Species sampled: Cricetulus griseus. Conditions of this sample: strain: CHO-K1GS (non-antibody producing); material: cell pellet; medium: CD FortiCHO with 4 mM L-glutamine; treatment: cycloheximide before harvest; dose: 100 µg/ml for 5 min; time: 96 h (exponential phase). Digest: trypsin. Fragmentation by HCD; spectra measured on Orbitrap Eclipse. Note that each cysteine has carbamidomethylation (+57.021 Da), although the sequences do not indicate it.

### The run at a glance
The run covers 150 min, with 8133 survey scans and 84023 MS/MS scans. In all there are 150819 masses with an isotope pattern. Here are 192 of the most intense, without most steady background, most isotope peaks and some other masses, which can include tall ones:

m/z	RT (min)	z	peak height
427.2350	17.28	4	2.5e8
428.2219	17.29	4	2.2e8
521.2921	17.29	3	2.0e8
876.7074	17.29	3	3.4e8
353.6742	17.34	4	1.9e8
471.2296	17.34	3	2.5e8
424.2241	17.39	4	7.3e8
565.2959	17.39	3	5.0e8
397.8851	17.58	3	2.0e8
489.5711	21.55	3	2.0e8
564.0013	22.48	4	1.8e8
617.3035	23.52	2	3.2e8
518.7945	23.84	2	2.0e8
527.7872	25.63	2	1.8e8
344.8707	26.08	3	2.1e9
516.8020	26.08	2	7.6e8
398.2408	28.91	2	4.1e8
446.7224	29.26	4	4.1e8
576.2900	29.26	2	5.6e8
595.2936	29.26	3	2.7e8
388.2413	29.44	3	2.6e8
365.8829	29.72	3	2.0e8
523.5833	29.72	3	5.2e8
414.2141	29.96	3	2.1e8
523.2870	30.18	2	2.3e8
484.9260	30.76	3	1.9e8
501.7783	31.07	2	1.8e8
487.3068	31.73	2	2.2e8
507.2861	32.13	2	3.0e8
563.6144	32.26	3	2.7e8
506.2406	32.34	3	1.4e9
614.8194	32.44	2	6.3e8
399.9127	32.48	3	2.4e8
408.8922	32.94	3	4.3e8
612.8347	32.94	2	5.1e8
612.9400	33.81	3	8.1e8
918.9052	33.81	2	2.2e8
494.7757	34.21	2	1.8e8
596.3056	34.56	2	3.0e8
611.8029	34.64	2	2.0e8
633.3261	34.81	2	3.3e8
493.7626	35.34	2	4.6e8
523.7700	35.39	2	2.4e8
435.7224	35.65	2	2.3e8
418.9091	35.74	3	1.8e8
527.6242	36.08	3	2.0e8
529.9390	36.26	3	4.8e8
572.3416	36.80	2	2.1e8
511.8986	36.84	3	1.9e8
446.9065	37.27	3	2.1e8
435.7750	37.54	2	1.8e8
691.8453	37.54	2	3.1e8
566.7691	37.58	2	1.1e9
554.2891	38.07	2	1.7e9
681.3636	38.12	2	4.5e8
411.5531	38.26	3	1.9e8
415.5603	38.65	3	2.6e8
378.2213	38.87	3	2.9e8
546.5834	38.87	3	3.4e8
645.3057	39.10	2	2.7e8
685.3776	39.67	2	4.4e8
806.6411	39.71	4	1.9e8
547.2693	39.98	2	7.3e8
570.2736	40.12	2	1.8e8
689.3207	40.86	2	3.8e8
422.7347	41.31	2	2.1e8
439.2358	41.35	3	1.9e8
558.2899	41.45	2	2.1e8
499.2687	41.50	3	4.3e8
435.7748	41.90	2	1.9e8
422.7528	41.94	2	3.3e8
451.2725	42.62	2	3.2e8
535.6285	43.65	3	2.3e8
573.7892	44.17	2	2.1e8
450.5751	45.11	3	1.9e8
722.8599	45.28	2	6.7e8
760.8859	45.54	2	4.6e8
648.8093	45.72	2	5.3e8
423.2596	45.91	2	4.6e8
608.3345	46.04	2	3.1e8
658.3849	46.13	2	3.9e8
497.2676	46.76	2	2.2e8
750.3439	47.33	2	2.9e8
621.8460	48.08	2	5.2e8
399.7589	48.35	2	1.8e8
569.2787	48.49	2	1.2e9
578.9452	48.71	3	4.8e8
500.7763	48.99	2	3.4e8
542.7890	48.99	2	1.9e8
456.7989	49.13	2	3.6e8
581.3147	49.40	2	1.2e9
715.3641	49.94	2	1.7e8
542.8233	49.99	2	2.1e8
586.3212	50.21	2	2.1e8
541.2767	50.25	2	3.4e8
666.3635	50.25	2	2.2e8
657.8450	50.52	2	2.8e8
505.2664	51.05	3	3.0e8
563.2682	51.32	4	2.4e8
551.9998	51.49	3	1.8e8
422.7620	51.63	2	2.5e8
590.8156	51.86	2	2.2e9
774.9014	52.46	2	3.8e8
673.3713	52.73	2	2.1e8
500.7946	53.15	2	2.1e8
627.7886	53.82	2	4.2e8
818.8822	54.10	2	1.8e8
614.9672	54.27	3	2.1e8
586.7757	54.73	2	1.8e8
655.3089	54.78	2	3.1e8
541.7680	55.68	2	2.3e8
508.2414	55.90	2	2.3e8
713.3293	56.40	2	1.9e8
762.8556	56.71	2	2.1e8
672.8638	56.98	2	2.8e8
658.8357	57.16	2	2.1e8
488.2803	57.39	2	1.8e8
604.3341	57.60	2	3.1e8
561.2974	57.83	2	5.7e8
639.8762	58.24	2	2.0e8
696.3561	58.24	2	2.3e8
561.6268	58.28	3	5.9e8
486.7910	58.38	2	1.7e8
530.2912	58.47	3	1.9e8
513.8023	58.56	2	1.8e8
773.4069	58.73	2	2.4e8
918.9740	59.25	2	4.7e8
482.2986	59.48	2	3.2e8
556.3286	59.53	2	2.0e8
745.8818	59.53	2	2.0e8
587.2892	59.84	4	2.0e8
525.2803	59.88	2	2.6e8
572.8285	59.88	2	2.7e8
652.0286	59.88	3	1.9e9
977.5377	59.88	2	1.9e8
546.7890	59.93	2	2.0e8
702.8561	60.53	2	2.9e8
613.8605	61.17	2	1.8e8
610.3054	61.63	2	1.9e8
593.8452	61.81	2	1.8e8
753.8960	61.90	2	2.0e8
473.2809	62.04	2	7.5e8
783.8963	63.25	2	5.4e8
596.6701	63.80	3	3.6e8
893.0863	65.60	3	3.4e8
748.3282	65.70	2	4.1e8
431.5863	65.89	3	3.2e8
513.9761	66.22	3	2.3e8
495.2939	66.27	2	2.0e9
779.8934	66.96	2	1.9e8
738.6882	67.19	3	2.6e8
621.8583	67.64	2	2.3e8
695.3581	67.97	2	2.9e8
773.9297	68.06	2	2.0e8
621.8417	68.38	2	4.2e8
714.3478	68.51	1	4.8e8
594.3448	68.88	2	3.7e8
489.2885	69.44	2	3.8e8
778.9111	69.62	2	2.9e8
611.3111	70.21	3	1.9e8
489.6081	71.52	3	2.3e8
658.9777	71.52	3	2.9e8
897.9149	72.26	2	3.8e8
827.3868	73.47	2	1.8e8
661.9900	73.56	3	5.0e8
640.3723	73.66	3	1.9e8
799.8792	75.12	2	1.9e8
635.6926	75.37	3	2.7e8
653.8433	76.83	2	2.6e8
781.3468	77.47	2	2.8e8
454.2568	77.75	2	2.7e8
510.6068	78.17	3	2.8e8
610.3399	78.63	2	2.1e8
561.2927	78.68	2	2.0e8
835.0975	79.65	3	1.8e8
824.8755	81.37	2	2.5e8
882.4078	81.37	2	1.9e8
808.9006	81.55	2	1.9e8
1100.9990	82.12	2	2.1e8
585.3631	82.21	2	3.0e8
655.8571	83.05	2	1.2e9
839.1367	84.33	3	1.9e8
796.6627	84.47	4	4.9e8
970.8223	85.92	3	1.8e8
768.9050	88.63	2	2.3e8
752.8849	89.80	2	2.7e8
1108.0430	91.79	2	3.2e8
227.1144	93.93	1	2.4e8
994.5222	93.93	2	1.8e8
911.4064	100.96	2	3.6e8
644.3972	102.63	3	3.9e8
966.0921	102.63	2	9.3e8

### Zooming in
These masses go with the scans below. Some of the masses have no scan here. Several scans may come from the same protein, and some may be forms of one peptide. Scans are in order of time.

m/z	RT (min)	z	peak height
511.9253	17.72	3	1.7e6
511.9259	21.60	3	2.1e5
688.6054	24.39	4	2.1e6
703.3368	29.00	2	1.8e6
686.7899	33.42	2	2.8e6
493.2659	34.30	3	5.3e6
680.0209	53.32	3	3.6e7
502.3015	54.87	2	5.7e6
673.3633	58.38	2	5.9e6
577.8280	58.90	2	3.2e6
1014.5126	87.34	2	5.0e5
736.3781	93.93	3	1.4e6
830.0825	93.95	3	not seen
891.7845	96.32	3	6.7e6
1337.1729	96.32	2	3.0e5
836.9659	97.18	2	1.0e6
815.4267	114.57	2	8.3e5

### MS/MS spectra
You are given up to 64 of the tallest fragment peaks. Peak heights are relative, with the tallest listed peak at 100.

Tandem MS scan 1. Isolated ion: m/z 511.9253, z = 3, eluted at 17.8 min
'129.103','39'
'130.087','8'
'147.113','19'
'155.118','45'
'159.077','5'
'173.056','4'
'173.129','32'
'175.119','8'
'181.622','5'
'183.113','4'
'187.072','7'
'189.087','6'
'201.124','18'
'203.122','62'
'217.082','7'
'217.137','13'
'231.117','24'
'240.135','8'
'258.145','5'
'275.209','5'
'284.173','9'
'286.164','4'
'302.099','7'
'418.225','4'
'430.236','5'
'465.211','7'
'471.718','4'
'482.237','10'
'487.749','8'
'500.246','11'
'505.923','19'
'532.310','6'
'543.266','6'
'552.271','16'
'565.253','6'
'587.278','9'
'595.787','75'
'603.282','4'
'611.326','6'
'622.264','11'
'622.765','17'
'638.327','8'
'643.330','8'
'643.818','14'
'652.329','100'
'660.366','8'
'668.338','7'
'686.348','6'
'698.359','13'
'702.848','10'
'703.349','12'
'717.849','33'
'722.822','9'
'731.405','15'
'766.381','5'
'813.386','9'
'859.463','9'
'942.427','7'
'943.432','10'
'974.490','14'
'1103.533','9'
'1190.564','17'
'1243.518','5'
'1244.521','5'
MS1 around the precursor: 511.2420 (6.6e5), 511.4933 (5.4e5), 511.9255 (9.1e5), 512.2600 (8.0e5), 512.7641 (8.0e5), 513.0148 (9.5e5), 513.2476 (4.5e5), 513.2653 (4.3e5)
Plausible peptides:
- VMISEDQAQEQKK (prob. 99%)
Matched peaks:
ion	m/z
y_1-H2O	129.103
y_1-NH3	130.087
y_1	147.113
int. IS-CO	173.129
int. IS-H2O	183.113
int. SE-CO	189.087
int. IS	201.124
a_2	203.122
int. SE	217.082
b_2	231.117
y_4-NH3++	258.145
y_2	275.209
y_7++	430.236
y_8++	487.749
parent-H2O+++	505.923
y_4	532.310
y_9-H2O++	543.266
y_9++	552.271
y_10-NH3++	587.278
y_10++	595.787
y_11-NH3++	643.818
y_11++	652.329
y_5	660.366
y_12++	717.849
y_6	731.405
y_7	859.463
y_8	974.490
y_9	1103.533
y_10	1190.564
Likely interfering peptide: EKGNAVSIDGEEDSGGNVHK/4 at m/z 511.24, with y_2 284.173, b_5 500.246, y_6 611.326, b_7 686.348, y_7 698.359, y_8 813.386, y_9 942.427, y_12 1243.518

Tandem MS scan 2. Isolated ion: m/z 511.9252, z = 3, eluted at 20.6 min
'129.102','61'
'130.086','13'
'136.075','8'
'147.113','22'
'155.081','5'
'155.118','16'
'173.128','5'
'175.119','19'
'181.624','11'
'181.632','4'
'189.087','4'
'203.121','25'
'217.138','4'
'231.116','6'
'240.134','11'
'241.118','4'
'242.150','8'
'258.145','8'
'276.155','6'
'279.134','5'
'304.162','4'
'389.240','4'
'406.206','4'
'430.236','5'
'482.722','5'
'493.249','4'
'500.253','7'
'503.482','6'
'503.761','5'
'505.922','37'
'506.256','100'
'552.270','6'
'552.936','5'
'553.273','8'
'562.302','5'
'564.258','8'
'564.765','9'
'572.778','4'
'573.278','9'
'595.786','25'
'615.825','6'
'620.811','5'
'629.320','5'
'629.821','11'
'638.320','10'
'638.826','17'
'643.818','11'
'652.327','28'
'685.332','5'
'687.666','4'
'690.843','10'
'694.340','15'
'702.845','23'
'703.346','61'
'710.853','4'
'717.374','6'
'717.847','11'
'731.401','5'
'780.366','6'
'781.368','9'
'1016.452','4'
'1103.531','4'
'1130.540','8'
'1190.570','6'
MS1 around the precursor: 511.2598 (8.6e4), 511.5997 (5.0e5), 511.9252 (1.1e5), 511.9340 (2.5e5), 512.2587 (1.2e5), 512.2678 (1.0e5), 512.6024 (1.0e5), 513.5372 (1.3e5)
The same precursor as scan 1, but 3 min later. The peaks in common include that scan's y_6, y_7++, y_9, y_9++, y_10, y_10++, y_11++ and y_12++.
Plausible peptides:
- VMISEDQAQEQKK (prob. 99%)
Matched peaks:
ion	m/z
y_1-H2O	129.102
y_1-NH3	130.086
y_1	147.113
a_2	203.121
b_2	231.116
y_4-NH3++	258.145
y_7++	430.236
parent-H2O+++	505.922
y_9++	552.270
y_10++	595.786
y_11-NH3++	643.818
y_11++	652.327
y_12++	717.847
y_6	731.401
y_9	1103.531
y_10	1190.570

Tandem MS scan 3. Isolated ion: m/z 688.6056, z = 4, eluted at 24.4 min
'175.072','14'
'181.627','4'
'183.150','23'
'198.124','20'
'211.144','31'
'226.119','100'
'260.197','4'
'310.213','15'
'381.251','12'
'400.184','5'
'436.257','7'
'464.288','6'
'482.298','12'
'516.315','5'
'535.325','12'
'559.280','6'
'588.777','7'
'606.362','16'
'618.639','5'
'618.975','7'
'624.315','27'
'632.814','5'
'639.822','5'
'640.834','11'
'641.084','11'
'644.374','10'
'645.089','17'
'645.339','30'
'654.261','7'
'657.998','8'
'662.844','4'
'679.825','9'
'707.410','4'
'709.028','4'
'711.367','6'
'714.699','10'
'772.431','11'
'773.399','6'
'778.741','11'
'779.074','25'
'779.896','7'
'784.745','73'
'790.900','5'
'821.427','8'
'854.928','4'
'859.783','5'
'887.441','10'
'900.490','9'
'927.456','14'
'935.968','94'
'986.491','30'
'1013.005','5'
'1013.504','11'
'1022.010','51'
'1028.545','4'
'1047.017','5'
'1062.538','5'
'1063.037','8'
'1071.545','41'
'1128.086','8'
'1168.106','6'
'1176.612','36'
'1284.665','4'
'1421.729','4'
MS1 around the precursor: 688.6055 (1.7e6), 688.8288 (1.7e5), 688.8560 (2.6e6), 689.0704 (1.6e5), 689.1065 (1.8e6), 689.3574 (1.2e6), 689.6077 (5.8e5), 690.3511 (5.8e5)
Plausible peptides:
- SSPQPLVATPSQHHQQQQQQQQIK (prob. 99%)
Matched peaks:
ion	m/z
b_2	175.072
int. PL-CO	183.150
int. PQ-CO	198.124
int. PL	211.144
int. PQ	226.119
y_2	260.197
int. PLV	310.213
int. PLVA	381.251
b_4	400.184
int. PQPL	436.257
int. PLVAT	482.298
y_4	516.315
int. PQPLV	535.325
int. PQPLVA	606.362
y_15+++	624.315
y_5	644.374
y_22++++	645.089
y_22++++ 13C	645.339
y_16+++	657.998
y_11++	711.367
y_18+++	714.699
y_6	772.431
y_12++	779.896
y_20+++	784.745
y_22+++	859.783
y_14++	887.441
y_7	900.490
y_15-NH3++	927.456
y_15++	935.968
y_16++	986.491
y_17-H2O++	1013.005
y_17-NH3++	1013.504
y_17++	1022.010
y_8	1028.545
y_18-H2O++	1062.538
y_18-NH3++	1063.037
y_18++	1071.545
y_19++	1128.086
y_20-NH3++	1168.106
y_20++	1176.612
y_10	1284.665
y_11	1421.729

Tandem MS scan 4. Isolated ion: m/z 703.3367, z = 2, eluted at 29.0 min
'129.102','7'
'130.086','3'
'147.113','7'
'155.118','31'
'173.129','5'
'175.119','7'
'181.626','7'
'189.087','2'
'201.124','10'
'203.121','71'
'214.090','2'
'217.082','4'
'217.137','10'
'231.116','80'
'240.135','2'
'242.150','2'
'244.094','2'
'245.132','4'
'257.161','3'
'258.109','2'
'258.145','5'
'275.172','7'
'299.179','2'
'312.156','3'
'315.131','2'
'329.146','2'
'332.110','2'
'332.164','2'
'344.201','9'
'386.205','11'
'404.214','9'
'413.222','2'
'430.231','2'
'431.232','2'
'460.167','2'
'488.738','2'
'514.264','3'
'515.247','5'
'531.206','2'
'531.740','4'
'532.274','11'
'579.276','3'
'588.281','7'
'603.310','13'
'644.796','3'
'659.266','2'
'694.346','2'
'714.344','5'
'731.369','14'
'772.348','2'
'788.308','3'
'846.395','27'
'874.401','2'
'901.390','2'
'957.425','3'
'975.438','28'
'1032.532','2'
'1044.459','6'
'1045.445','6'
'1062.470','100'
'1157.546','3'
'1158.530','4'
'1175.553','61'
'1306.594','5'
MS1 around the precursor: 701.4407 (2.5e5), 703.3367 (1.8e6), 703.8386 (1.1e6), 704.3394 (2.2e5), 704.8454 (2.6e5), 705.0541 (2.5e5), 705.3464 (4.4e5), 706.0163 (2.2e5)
Compared with scan 2, this peptide measures about 128.09 Da lighter. Recurring here: scan 2's b_2 and y_1. Moved by the same mass, divided by the ion's charge: that scan's y_6 to 603.310 (y_5 here), y_9 to 975.438 (y_8 here), y_10 to 1062.470 (y_9 here), y_10++ to 531.740 (y_9++ here), y_11++ to 588.281 (y_10++ here).
Plausible peptides:
- VMISEDQAQEQK (prob. 99%)
Matched peaks:
ion	m/z
y_1-H2O	129.102
y_1-NH3	130.086
y_1	147.113
int. IS-CO	173.129
int. SE-CO	189.087
int. IS	201.124
a_2	203.121
int. SE	217.082
int. MI-CO	217.137
b_2	231.116
int. DQ	244.094
int. MI	245.132
y_2-H2O	257.161
int. QE	258.109
y_2-NH3	258.145
y_2	275.172
int. DQA	315.131
int. AQE	329.146
int. SED	332.110
int. MIS	332.164
b_3	344.201
y_3-H2O	386.205
y_3	404.214
b_4-H2O	413.222
b_4	431.232
int. SEDQ	460.167
y_4-H2O	514.264
y_4-NH3	515.247
y_9++	531.740
y_4	532.274
y_10-H2O++	579.276
y_10++	588.281
y_5	603.310
y_11-H2O++	644.796
y_6-NH3	714.344
y_6	731.369
y_7	846.395
b_8	874.401
y_8-H2O	957.425
y_8	975.438
y_9-H2O	1044.459
y_9-NH3	1045.445
y_9	1062.470
y_10-H2O	1157.546
y_10-NH3	1158.530
y_10	1175.553
y_11	1306.594

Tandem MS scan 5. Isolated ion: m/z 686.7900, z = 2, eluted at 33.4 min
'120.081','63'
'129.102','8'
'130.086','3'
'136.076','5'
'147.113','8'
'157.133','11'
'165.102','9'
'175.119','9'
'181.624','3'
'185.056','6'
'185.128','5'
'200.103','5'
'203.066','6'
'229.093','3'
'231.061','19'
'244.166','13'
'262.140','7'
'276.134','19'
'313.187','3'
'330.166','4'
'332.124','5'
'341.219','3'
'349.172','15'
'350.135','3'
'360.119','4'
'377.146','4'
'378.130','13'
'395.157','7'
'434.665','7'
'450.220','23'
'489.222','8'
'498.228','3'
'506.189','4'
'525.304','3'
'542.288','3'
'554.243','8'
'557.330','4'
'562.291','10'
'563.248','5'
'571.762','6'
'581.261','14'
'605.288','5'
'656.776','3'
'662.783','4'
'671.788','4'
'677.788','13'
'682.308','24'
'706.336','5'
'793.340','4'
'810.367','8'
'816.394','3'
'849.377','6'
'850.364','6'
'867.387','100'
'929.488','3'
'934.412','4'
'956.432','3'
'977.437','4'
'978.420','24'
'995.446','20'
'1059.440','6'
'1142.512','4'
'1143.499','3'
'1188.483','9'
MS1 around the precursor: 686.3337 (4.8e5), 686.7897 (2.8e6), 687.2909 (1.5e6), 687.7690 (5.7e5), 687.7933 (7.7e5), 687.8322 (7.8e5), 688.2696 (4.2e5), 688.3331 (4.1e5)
Plausible peptides:
- DDFQGQTMTSDK (prob. 99%)
Matched peaks:
ion	m/z
immonium F	120.081
y_1-H2O	129.102
y_1-NH3	130.086
y_1	147.113
a_2	203.066
b_2	231.061
y_2	262.140
int. FQ	276.134
y_3	349.172
a_3	350.135
b_3-H2O	360.119
b_3	378.130
y_4	450.220
y_9-H2O++	489.222
y_9++	498.228
b_4	506.189
y_5-H2O	563.248
y_10++	571.762
y_5	581.261
parent-H2O++	677.788
y_6	682.308
y_7-NH3	793.340
y_7	810.367
y_8-H2O	849.377
y_8-NH3	850.364
y_8	867.387
y_9-H2O	977.437
y_9-NH3	978.420
y_9	995.446
y_10	1142.512

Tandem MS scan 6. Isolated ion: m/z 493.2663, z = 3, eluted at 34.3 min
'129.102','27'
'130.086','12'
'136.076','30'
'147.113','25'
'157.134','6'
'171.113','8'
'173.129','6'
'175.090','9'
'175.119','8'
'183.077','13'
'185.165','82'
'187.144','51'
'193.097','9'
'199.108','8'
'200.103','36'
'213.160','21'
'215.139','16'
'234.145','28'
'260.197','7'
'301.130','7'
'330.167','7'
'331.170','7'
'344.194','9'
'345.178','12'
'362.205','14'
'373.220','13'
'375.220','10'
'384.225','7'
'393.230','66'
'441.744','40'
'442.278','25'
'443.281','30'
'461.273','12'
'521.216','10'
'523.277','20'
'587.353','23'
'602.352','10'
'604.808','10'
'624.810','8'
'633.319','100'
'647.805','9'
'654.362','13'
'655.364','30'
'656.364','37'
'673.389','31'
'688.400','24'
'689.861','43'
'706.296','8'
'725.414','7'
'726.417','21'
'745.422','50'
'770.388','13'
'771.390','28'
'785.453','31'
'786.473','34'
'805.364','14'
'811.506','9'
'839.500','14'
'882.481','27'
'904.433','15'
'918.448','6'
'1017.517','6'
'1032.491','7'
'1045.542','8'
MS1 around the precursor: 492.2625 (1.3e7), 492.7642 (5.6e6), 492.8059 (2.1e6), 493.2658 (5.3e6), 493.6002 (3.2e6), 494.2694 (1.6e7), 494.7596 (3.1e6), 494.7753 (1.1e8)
Plausible peptides:
- VLGYYHGQVVQSK (prob. 99%)
Matched peaks:
ion	m/z
y_1-H2O	129.102
y_1-NH3	130.086
immonium Y	136.076
y_1	147.113
int. LG	171.113
a_2	185.165
b_2	213.160
y_2	234.145
int. YH	301.130
y_3-H2O	344.194
y_3-NH3	345.178
y_3	362.205
y_8++	441.744
y_4	461.273
int. GYYH	521.216
y_9++	523.277
y_10++	604.808
y_11-NH3++	624.810
y_11++	633.319
y_6	688.400
y_12++	689.861
y_7	745.422
y_8	882.481
b_8	918.448
b_9	1017.517
y_9	1045.542
Likely interfering peptide: AQIAAEAAIK/2 at m/z 493.29, with b_2 200.103, y_2 260.197, b_4 384.225, y_6 602.352, y_7 673.389, y_8 786.473

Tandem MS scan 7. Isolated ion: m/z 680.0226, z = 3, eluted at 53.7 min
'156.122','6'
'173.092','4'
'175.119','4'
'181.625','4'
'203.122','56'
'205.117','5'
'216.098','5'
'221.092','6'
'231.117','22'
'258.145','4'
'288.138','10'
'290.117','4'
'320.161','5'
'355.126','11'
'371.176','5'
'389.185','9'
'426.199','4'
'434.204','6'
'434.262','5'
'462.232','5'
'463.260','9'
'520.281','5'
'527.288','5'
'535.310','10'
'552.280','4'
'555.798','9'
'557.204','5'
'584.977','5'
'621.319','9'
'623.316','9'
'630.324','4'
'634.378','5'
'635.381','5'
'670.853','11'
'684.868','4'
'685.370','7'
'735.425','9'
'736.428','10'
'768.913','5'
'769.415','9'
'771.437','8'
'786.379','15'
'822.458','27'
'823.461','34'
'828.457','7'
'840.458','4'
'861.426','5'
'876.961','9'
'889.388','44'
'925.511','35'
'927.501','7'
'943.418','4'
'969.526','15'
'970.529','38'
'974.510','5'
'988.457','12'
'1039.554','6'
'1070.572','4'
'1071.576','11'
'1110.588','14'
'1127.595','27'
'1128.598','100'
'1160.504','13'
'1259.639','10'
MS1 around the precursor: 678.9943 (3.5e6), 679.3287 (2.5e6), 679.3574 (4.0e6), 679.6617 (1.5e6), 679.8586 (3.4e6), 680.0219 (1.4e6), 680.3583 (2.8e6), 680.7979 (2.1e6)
Plausible peptides:
- N[+0.9840]GIPLKADEATSSEIHNLK (prob. 50%)
- anything else (prob. 50%)
Matched peaks:
ion	m/z
a_3	258.145
y_16+++	584.977
y_6-H2O	735.425
y_7-H2O	822.458
y_7	840.458
y_16++	876.961
y_8	927.501

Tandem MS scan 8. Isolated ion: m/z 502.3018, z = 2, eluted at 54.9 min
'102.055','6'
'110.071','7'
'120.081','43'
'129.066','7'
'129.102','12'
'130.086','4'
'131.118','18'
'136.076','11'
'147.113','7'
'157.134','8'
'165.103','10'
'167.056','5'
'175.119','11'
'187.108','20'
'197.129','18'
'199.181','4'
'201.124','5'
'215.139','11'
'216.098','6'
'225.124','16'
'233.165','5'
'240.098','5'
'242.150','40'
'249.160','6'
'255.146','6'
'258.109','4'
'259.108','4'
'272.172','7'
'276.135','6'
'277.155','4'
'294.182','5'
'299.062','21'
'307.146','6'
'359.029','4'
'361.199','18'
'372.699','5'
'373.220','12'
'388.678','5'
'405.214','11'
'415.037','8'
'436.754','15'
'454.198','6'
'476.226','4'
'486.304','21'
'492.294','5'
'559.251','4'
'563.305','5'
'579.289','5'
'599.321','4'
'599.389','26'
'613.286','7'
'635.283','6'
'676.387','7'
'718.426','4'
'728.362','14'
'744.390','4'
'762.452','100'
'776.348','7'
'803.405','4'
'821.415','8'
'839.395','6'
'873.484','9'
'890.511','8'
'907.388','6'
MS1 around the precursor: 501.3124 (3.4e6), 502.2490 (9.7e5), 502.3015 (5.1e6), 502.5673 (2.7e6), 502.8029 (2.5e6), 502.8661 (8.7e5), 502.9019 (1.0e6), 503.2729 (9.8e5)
Plausible peptides:
- IQYLITPR (prob. 99%)
Matched peaks:
ion	m/z
immonium Y	136.076
y_1	175.119
int. IT-H2O	197.129
int. IT	215.139
b_2-NH3	225.124
b_2	242.150
int. YL-CO	249.160
y_2-NH3	255.146
y_2	272.172
int. YL	277.155
y_3	373.220
b_3	405.214
y_7-H2O++	436.754
y_4	486.304
y_5	599.389
y_6	762.452
y_7-NH3	873.484
y_7	890.511
Likely interfering peptide: EIEQVMYHDWR/3 at m/z 502.57, with y_2 361.199, y_3 476.226, y_4 613.286, y_5 776.348, y_6 907.388

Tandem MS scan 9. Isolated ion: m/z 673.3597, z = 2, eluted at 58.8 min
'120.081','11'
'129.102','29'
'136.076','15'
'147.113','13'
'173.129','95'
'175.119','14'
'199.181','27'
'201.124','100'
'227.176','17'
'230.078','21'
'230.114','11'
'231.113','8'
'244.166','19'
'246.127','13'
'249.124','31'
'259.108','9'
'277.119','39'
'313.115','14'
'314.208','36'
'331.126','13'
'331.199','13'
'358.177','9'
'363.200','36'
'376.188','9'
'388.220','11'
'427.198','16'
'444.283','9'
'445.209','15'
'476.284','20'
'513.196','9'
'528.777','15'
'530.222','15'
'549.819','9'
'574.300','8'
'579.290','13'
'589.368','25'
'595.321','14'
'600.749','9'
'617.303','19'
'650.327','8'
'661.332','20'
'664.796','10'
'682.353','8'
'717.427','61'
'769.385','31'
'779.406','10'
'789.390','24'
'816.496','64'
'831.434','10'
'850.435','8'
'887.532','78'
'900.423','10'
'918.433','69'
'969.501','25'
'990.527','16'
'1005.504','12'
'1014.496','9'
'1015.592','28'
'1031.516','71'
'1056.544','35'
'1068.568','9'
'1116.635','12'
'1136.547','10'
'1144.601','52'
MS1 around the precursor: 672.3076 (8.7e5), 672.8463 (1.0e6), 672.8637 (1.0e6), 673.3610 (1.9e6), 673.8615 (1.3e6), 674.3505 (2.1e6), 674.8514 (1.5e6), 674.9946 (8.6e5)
Plausible peptides:
- DNTQAVQLLSTR (prob. 99%)
Matched peaks:
ion	m/z
y_1	175.119
b_2	230.078
b_3-H2O	313.115
int. LLS	314.208
b_3	331.126
y_3	363.200
y_4	476.284
b_5-NH3	513.196
b_5	530.222
y_10-H2O++	549.819
y_5	589.368
y_6	717.427
y_7	816.496
y_8	887.532
y_9	1015.592
y_10	1116.635

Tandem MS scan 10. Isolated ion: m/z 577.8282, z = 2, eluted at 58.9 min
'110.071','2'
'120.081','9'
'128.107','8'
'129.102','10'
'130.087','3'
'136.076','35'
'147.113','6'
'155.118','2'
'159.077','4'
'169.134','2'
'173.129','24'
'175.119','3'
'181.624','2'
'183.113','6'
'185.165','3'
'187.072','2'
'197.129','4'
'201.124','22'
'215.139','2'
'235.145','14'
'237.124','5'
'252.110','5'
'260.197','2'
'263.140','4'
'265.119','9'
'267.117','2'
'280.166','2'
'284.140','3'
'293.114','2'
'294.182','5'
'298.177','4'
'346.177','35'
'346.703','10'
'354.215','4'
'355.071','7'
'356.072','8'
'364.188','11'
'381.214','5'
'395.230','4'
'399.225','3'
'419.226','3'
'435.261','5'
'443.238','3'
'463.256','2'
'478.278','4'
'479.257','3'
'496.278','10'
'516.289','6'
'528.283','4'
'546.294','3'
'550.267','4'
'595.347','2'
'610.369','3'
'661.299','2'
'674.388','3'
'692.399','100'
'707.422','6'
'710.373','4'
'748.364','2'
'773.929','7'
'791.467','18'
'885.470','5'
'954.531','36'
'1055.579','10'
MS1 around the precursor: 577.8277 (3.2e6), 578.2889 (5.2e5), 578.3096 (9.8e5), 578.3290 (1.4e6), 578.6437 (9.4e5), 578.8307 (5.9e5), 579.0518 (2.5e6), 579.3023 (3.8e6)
Plausible peptides:
- VTYVPVTTFK (prob. 99%)
Matched peaks:
ion	m/z
immonium F	120.081
y_1-H2O	129.102
y_1-NH3	130.087
immonium Y	136.076
y_1	147.113
int. VP-CO	169.134
a_2	173.129
b_2-H2O	183.113
int. VP	197.129
b_2	201.124
int. YV-CO	235.145
int. TY-CO	237.124
int. YV	263.140
int. TY	265.119
y_2	294.182
y_5++	298.177
b_3-H2O	346.177
y_6++	346.703
b_3	364.188
y_3	395.230
int. PVTT	399.225
a_4	435.261
b_4	463.256
y_4	496.278
int. PVTTF	546.294
y_5	595.347
y_6-H2O	674.388
y_6	692.399
y_7	791.467
y_8	954.531
y_9	1055.579

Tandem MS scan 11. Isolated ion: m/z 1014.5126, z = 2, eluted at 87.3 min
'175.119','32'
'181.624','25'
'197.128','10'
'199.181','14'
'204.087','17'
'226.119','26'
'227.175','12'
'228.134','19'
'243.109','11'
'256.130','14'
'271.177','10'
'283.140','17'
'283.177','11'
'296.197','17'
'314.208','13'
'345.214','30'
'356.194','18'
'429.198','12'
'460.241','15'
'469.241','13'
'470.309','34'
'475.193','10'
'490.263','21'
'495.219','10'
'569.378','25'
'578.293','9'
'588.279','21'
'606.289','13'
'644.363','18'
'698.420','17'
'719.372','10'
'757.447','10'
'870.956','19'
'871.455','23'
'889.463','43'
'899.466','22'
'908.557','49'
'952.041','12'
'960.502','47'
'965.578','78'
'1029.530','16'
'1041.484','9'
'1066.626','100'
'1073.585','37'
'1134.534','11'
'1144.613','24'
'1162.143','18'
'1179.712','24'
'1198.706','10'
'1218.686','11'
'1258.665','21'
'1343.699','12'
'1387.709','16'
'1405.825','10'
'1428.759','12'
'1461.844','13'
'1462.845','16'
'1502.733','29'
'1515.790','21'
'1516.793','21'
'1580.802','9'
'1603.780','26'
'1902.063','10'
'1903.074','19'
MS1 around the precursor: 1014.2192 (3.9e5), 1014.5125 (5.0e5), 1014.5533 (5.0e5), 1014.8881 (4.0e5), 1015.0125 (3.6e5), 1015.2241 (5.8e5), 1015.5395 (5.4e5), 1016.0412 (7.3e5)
Plausible peptides:
- TEGPGASDDSLQLLALDPTK (prob. 90%)
Matched peaks:
ion	m/z
y_3	345.214
y_4	460.241
b_6-H2O	495.219
y_6	644.363
y_7	757.447
y_17++	870.956
y_17++ 13C	871.455
y_18++	899.466
y_11	1198.706
y_13	1428.759
y_14	1515.790
y_14 13C	1516.793

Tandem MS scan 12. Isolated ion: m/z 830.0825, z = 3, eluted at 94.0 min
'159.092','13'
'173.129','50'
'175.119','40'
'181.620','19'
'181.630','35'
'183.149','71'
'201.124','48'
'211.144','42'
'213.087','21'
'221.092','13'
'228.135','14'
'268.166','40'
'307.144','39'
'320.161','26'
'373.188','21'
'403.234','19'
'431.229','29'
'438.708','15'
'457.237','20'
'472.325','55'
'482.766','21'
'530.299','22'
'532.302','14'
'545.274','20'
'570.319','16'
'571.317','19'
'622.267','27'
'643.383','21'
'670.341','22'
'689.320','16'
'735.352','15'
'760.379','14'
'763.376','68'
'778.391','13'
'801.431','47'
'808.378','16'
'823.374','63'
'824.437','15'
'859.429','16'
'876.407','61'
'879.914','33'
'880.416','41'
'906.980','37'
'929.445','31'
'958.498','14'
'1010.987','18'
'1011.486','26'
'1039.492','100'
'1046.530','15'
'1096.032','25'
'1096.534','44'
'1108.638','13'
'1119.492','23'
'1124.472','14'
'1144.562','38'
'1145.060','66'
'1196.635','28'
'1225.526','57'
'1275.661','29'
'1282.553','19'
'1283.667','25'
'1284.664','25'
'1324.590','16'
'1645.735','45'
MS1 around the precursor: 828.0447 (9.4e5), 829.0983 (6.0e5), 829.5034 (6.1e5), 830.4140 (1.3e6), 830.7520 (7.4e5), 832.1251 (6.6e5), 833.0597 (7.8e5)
Plausible peptides:
- VTPLGYVLPSHVTEEMLWECK (prob. 99%)
Matched peaks:
ion	m/z
immonium W	159.092
a_2	173.129
b_2	201.124
int. PLG	268.166
y_2	307.144
int. GYV	320.161
int. PLGY	431.229
int. PLGYV	530.299
y_4	622.267
int. PLGYVL	643.383
y_5	735.352
y_19+++	763.376
y_13++	823.374
y_14++	879.914
y_14++ 13C	880.416
y_15++	929.445
y_16++	1010.987
y_16++ 13C	1011.486
y_17++	1039.492
y_18++	1096.032
y_18++ 13C	1096.534
y_8	1124.472
y_19++	1144.562
y_19++ 13C	1145.060
y_9	1225.526
y_10	1324.590
y_13	1645.735

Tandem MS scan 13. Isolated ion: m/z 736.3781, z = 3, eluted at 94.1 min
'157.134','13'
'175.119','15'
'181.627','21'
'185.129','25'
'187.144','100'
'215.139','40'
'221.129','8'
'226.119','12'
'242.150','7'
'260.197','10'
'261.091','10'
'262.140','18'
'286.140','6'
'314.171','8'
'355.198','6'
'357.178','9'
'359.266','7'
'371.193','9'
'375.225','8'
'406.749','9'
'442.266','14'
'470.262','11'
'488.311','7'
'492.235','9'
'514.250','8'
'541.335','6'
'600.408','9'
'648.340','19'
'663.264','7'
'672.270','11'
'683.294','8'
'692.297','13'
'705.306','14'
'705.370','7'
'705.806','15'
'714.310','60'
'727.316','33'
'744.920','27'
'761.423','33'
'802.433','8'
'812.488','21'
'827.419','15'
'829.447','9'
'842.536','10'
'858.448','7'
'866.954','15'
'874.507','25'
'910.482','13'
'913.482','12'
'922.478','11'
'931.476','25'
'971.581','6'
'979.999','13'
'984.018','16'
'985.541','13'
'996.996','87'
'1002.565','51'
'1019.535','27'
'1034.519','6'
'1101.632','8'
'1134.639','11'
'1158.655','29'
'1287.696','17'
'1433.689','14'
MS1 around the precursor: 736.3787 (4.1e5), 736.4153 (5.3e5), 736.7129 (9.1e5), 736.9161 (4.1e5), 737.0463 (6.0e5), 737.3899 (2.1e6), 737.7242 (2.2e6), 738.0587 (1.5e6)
Plausible peptides:
- TLMEEDPEKYEELLQVIK (prob. 99%)
Matched peaks:
ion	m/z
a_2	187.144
b_2	215.139
y_2	260.197
int. PEK	355.198
y_3	359.266
y_5	600.408
b_11++	683.294
y_12++	744.920
y_13++	802.433
y_7	842.536
y_14-NH3++	858.448
y_14++	866.954
y_15-H2O++	922.478
y_15++	931.476
y_8	971.581
y_16++	996.996
y_9	1134.639
Likely interfering peptide: LAEGVQLLCLIDK/2 at m/z 736.42, with b_2 185.129, y_2 262.140, b_3 314.171, b_4 371.193, y_3 375.225, b_5 470.262, y_4 488.311, y_5 648.340, y_6 761.423, y_7 874.507, y_8 1002.565, y_9 1101.632, y_10 1158.655, y_11 1287.696

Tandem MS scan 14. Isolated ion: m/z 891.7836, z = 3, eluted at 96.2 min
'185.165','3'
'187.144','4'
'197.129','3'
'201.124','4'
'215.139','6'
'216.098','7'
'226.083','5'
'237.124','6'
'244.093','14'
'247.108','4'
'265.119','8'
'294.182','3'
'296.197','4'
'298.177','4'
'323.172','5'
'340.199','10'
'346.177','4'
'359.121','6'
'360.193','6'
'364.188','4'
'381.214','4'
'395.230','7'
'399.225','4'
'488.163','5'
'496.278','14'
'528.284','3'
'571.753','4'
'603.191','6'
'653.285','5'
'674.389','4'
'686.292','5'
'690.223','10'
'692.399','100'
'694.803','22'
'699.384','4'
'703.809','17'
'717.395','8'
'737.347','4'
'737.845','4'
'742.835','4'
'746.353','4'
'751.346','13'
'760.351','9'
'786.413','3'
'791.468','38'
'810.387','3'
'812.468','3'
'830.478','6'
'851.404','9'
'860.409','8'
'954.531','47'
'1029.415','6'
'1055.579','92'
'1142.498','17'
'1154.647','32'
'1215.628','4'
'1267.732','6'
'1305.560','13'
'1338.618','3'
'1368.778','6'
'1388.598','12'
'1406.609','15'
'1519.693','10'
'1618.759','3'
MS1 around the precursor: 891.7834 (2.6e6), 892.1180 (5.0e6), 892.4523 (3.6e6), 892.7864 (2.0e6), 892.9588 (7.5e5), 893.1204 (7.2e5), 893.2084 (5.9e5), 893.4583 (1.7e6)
Against scan 10, the neutral mass is about 1518.69 Da heavier. The peaks in common include that scan's y_2, y_3, y_4, y_5++, y_6, y_7, y_8 and y_9.
Plausible peptides:
- NEDEDSPNKLYTLVTYVPVTTFK (prob. 99%)
Matched peaks:
ion	m/z
int. TL-CO	187.144
int. VP	197.129
int. VT	201.124
int. TL	215.139
a_2	216.098
b_2-H2O	226.083
int. YT-CO	237.124
b_2	244.093
int. YT-H2O	247.108
int. YT	265.119
y_2	294.182
int. VPV	296.197
y_5++	298.177
int. PNK	340.199
int. VTY-H2O	346.177
b_3	359.121
int. YVP	360.193
int. VTY	364.188
y_3	395.230
int. PVTT	399.225
b_4	488.163
y_4	496.278
b_10++	571.753
b_5	603.191
b_11++	653.285
y_6-H2O	674.389
b_6	690.223
y_6	692.399
b_12-H2O++	694.803
b_12++	703.809
int. PNKLYT	717.395
b_13-H2O++	751.346
b_13++	760.351
y_7	791.468
b_15-H2O++	851.404
b_15++	860.409
y_8	954.531
b_9	1029.415
y_9	1055.579
b_10	1142.498
y_10	1154.647
y_21++	1215.628
y_11	1267.732
b_11	1305.560
y_12	1368.778
b_12-H2O	1388.598
b_12	1406.609
b_13	1519.693
b_14	1618.759

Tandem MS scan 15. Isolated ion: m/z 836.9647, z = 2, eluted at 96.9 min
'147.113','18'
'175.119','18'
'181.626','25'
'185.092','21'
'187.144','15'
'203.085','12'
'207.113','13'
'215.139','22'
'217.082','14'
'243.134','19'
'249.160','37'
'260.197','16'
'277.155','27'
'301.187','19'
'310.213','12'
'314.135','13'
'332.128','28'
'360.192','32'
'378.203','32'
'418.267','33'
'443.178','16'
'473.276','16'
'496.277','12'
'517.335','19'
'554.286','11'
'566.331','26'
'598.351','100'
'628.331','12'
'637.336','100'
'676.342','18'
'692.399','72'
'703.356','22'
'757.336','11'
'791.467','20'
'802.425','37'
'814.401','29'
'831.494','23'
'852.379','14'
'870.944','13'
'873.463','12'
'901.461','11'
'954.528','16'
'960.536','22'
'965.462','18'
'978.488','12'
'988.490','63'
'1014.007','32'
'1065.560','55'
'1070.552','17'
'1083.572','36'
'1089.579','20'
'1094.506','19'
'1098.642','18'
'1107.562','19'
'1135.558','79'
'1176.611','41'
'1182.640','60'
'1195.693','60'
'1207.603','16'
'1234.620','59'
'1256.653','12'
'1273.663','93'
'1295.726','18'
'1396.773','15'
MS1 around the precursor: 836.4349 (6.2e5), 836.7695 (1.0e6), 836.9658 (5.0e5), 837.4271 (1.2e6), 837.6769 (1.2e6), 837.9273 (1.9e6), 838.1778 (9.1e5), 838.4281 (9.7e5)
Compared with scan 10, this peptide measures about 518.27 Da heavier. Shared peaks include scan 10's y_1, y_4, y_6, y_7 and y_8.
Plausible peptides:
- LYTLVT[+27.9949]YVPVTTFK (prob. 90%)
Matched peaks:
ion	m/z
y_1	147.113
a_2	249.160
b_2	277.155
b_3-H2O	360.192
b_3	378.203
b_4-H2O	473.276
y_4	496.277
y_6	692.399
y_7	791.467
y_8	954.528
y_9-H2O	1065.560
y_9	1083.572
y_10	1182.640
y_11	1295.726
y_12	1396.773

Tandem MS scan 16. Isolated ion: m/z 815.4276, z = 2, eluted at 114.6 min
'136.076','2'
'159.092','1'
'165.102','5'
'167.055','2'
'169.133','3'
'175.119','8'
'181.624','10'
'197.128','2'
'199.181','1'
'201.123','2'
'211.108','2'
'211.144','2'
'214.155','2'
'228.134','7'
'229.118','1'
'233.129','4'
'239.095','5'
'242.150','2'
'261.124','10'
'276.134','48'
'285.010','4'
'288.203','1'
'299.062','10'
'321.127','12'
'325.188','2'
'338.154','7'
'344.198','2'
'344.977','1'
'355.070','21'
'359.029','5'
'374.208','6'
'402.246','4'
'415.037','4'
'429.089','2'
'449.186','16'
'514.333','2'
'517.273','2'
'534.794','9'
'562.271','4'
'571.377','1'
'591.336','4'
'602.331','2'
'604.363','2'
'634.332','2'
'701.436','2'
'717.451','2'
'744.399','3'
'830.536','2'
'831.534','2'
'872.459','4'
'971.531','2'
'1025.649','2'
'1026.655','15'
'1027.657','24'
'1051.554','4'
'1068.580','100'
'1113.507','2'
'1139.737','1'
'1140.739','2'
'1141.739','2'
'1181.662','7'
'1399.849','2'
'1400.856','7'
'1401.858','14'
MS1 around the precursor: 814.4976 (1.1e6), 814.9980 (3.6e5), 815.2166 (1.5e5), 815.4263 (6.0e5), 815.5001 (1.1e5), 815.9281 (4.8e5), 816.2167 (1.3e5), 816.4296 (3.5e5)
Plausible peptides:
- [+42.0106]-MFQIPVQNLDNIR (prob. 99%)
Matched peaks:
ion	m/z
int. PV-CO	169.133
y_1	175.119
int. PV	197.128
int. LD-CO	201.123
int. IP	211.144
int. QI-CO	214.155
int. VQ	228.134
int. LD	229.118
int. QI	242.150
int. FQ	276.134
y_2	288.203
b_2	321.127
int. PVQ	325.188
y_3	402.246
b_3	449.186
y_4	517.273
y_9++	534.794
b_4	562.271
y_10++	591.336
y_6	744.399
y_7	872.459
y_8	971.531
y_9-NH3	1051.554
y_9	1068.580
y_10	1181.662

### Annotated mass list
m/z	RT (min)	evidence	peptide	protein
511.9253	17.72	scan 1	VMISEDQAQEQKK	Ckap2
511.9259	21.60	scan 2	VMISEDQAQEQKK	Ckap2
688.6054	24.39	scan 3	SSPQPLVATPSQHHQQQQQQQQIK	CXXC-type zinc finger protein 1 (A0A061IEH2)
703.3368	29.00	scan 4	VMISEDQAQEQK	Ckap2
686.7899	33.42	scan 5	DDFQGQTMTSDK	Ckap2
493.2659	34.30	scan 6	VLGYYHGQVVQSK	Ckap2
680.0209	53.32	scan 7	N[+0.9840]GIPLKADEATSSEIHNLK (uncertain)	Ckap2, if the peptide is right
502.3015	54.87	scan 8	IQYLITPR	Slc6a6
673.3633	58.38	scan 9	DNTQAVQLLSTR	Ckap2
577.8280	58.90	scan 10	VTYVPVTTFK	Large ribosomal subunit protein eL31 (G3H7J9)
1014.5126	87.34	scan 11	TEGPGASDDSLQLLALDPTK	Adnp2
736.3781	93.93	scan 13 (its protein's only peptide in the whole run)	TLMEEDPEKYEELLQVIK	Coq7 (rests on one peptide)
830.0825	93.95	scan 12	VTPLGYVLPSHVTEEMLWECK	Qrich1
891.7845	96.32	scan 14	NEDEDSPNKLYTLVTYVPVTTFK	Large ribosomal subunit protein eL31 (G3H7J9)
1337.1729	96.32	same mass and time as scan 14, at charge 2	NEDEDSPNKLYTLVTYVPVTTFK	Large ribosomal subunit protein eL31 (G3H7J9)
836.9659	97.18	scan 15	LYTLVT[+27.9949]YVPVTTFK	Large ribosomal subunit protein eL31 (G3H7J9)
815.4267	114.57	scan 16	[+42.0106]-MFQIPVQNLDNIR	Adnp2

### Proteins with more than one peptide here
- Scans 1, 2, 4, 5, 6 and 9: 5 peptides of Cytoskeleton-associated protein 2 isoform X1 (Ckap2, A0A9J7F5K6). These scans cover residues 68-80, 120-143 and 171-183 of its 661 residues. Scan 7 may belong here too.
- Scans 10, 14 and 15: 3 peptides of Large ribosomal subunit protein eL31 (LOC100755951, G3H7J9). These scans cover residues 93-115 of its 125 residues.
- Scans 11 and 16: 2 peptides of ADNP homeobox protein 2 (Adnp2, G3HCP8). These scans cover residues 1-13 and 1054-1073 of its 1165 residues.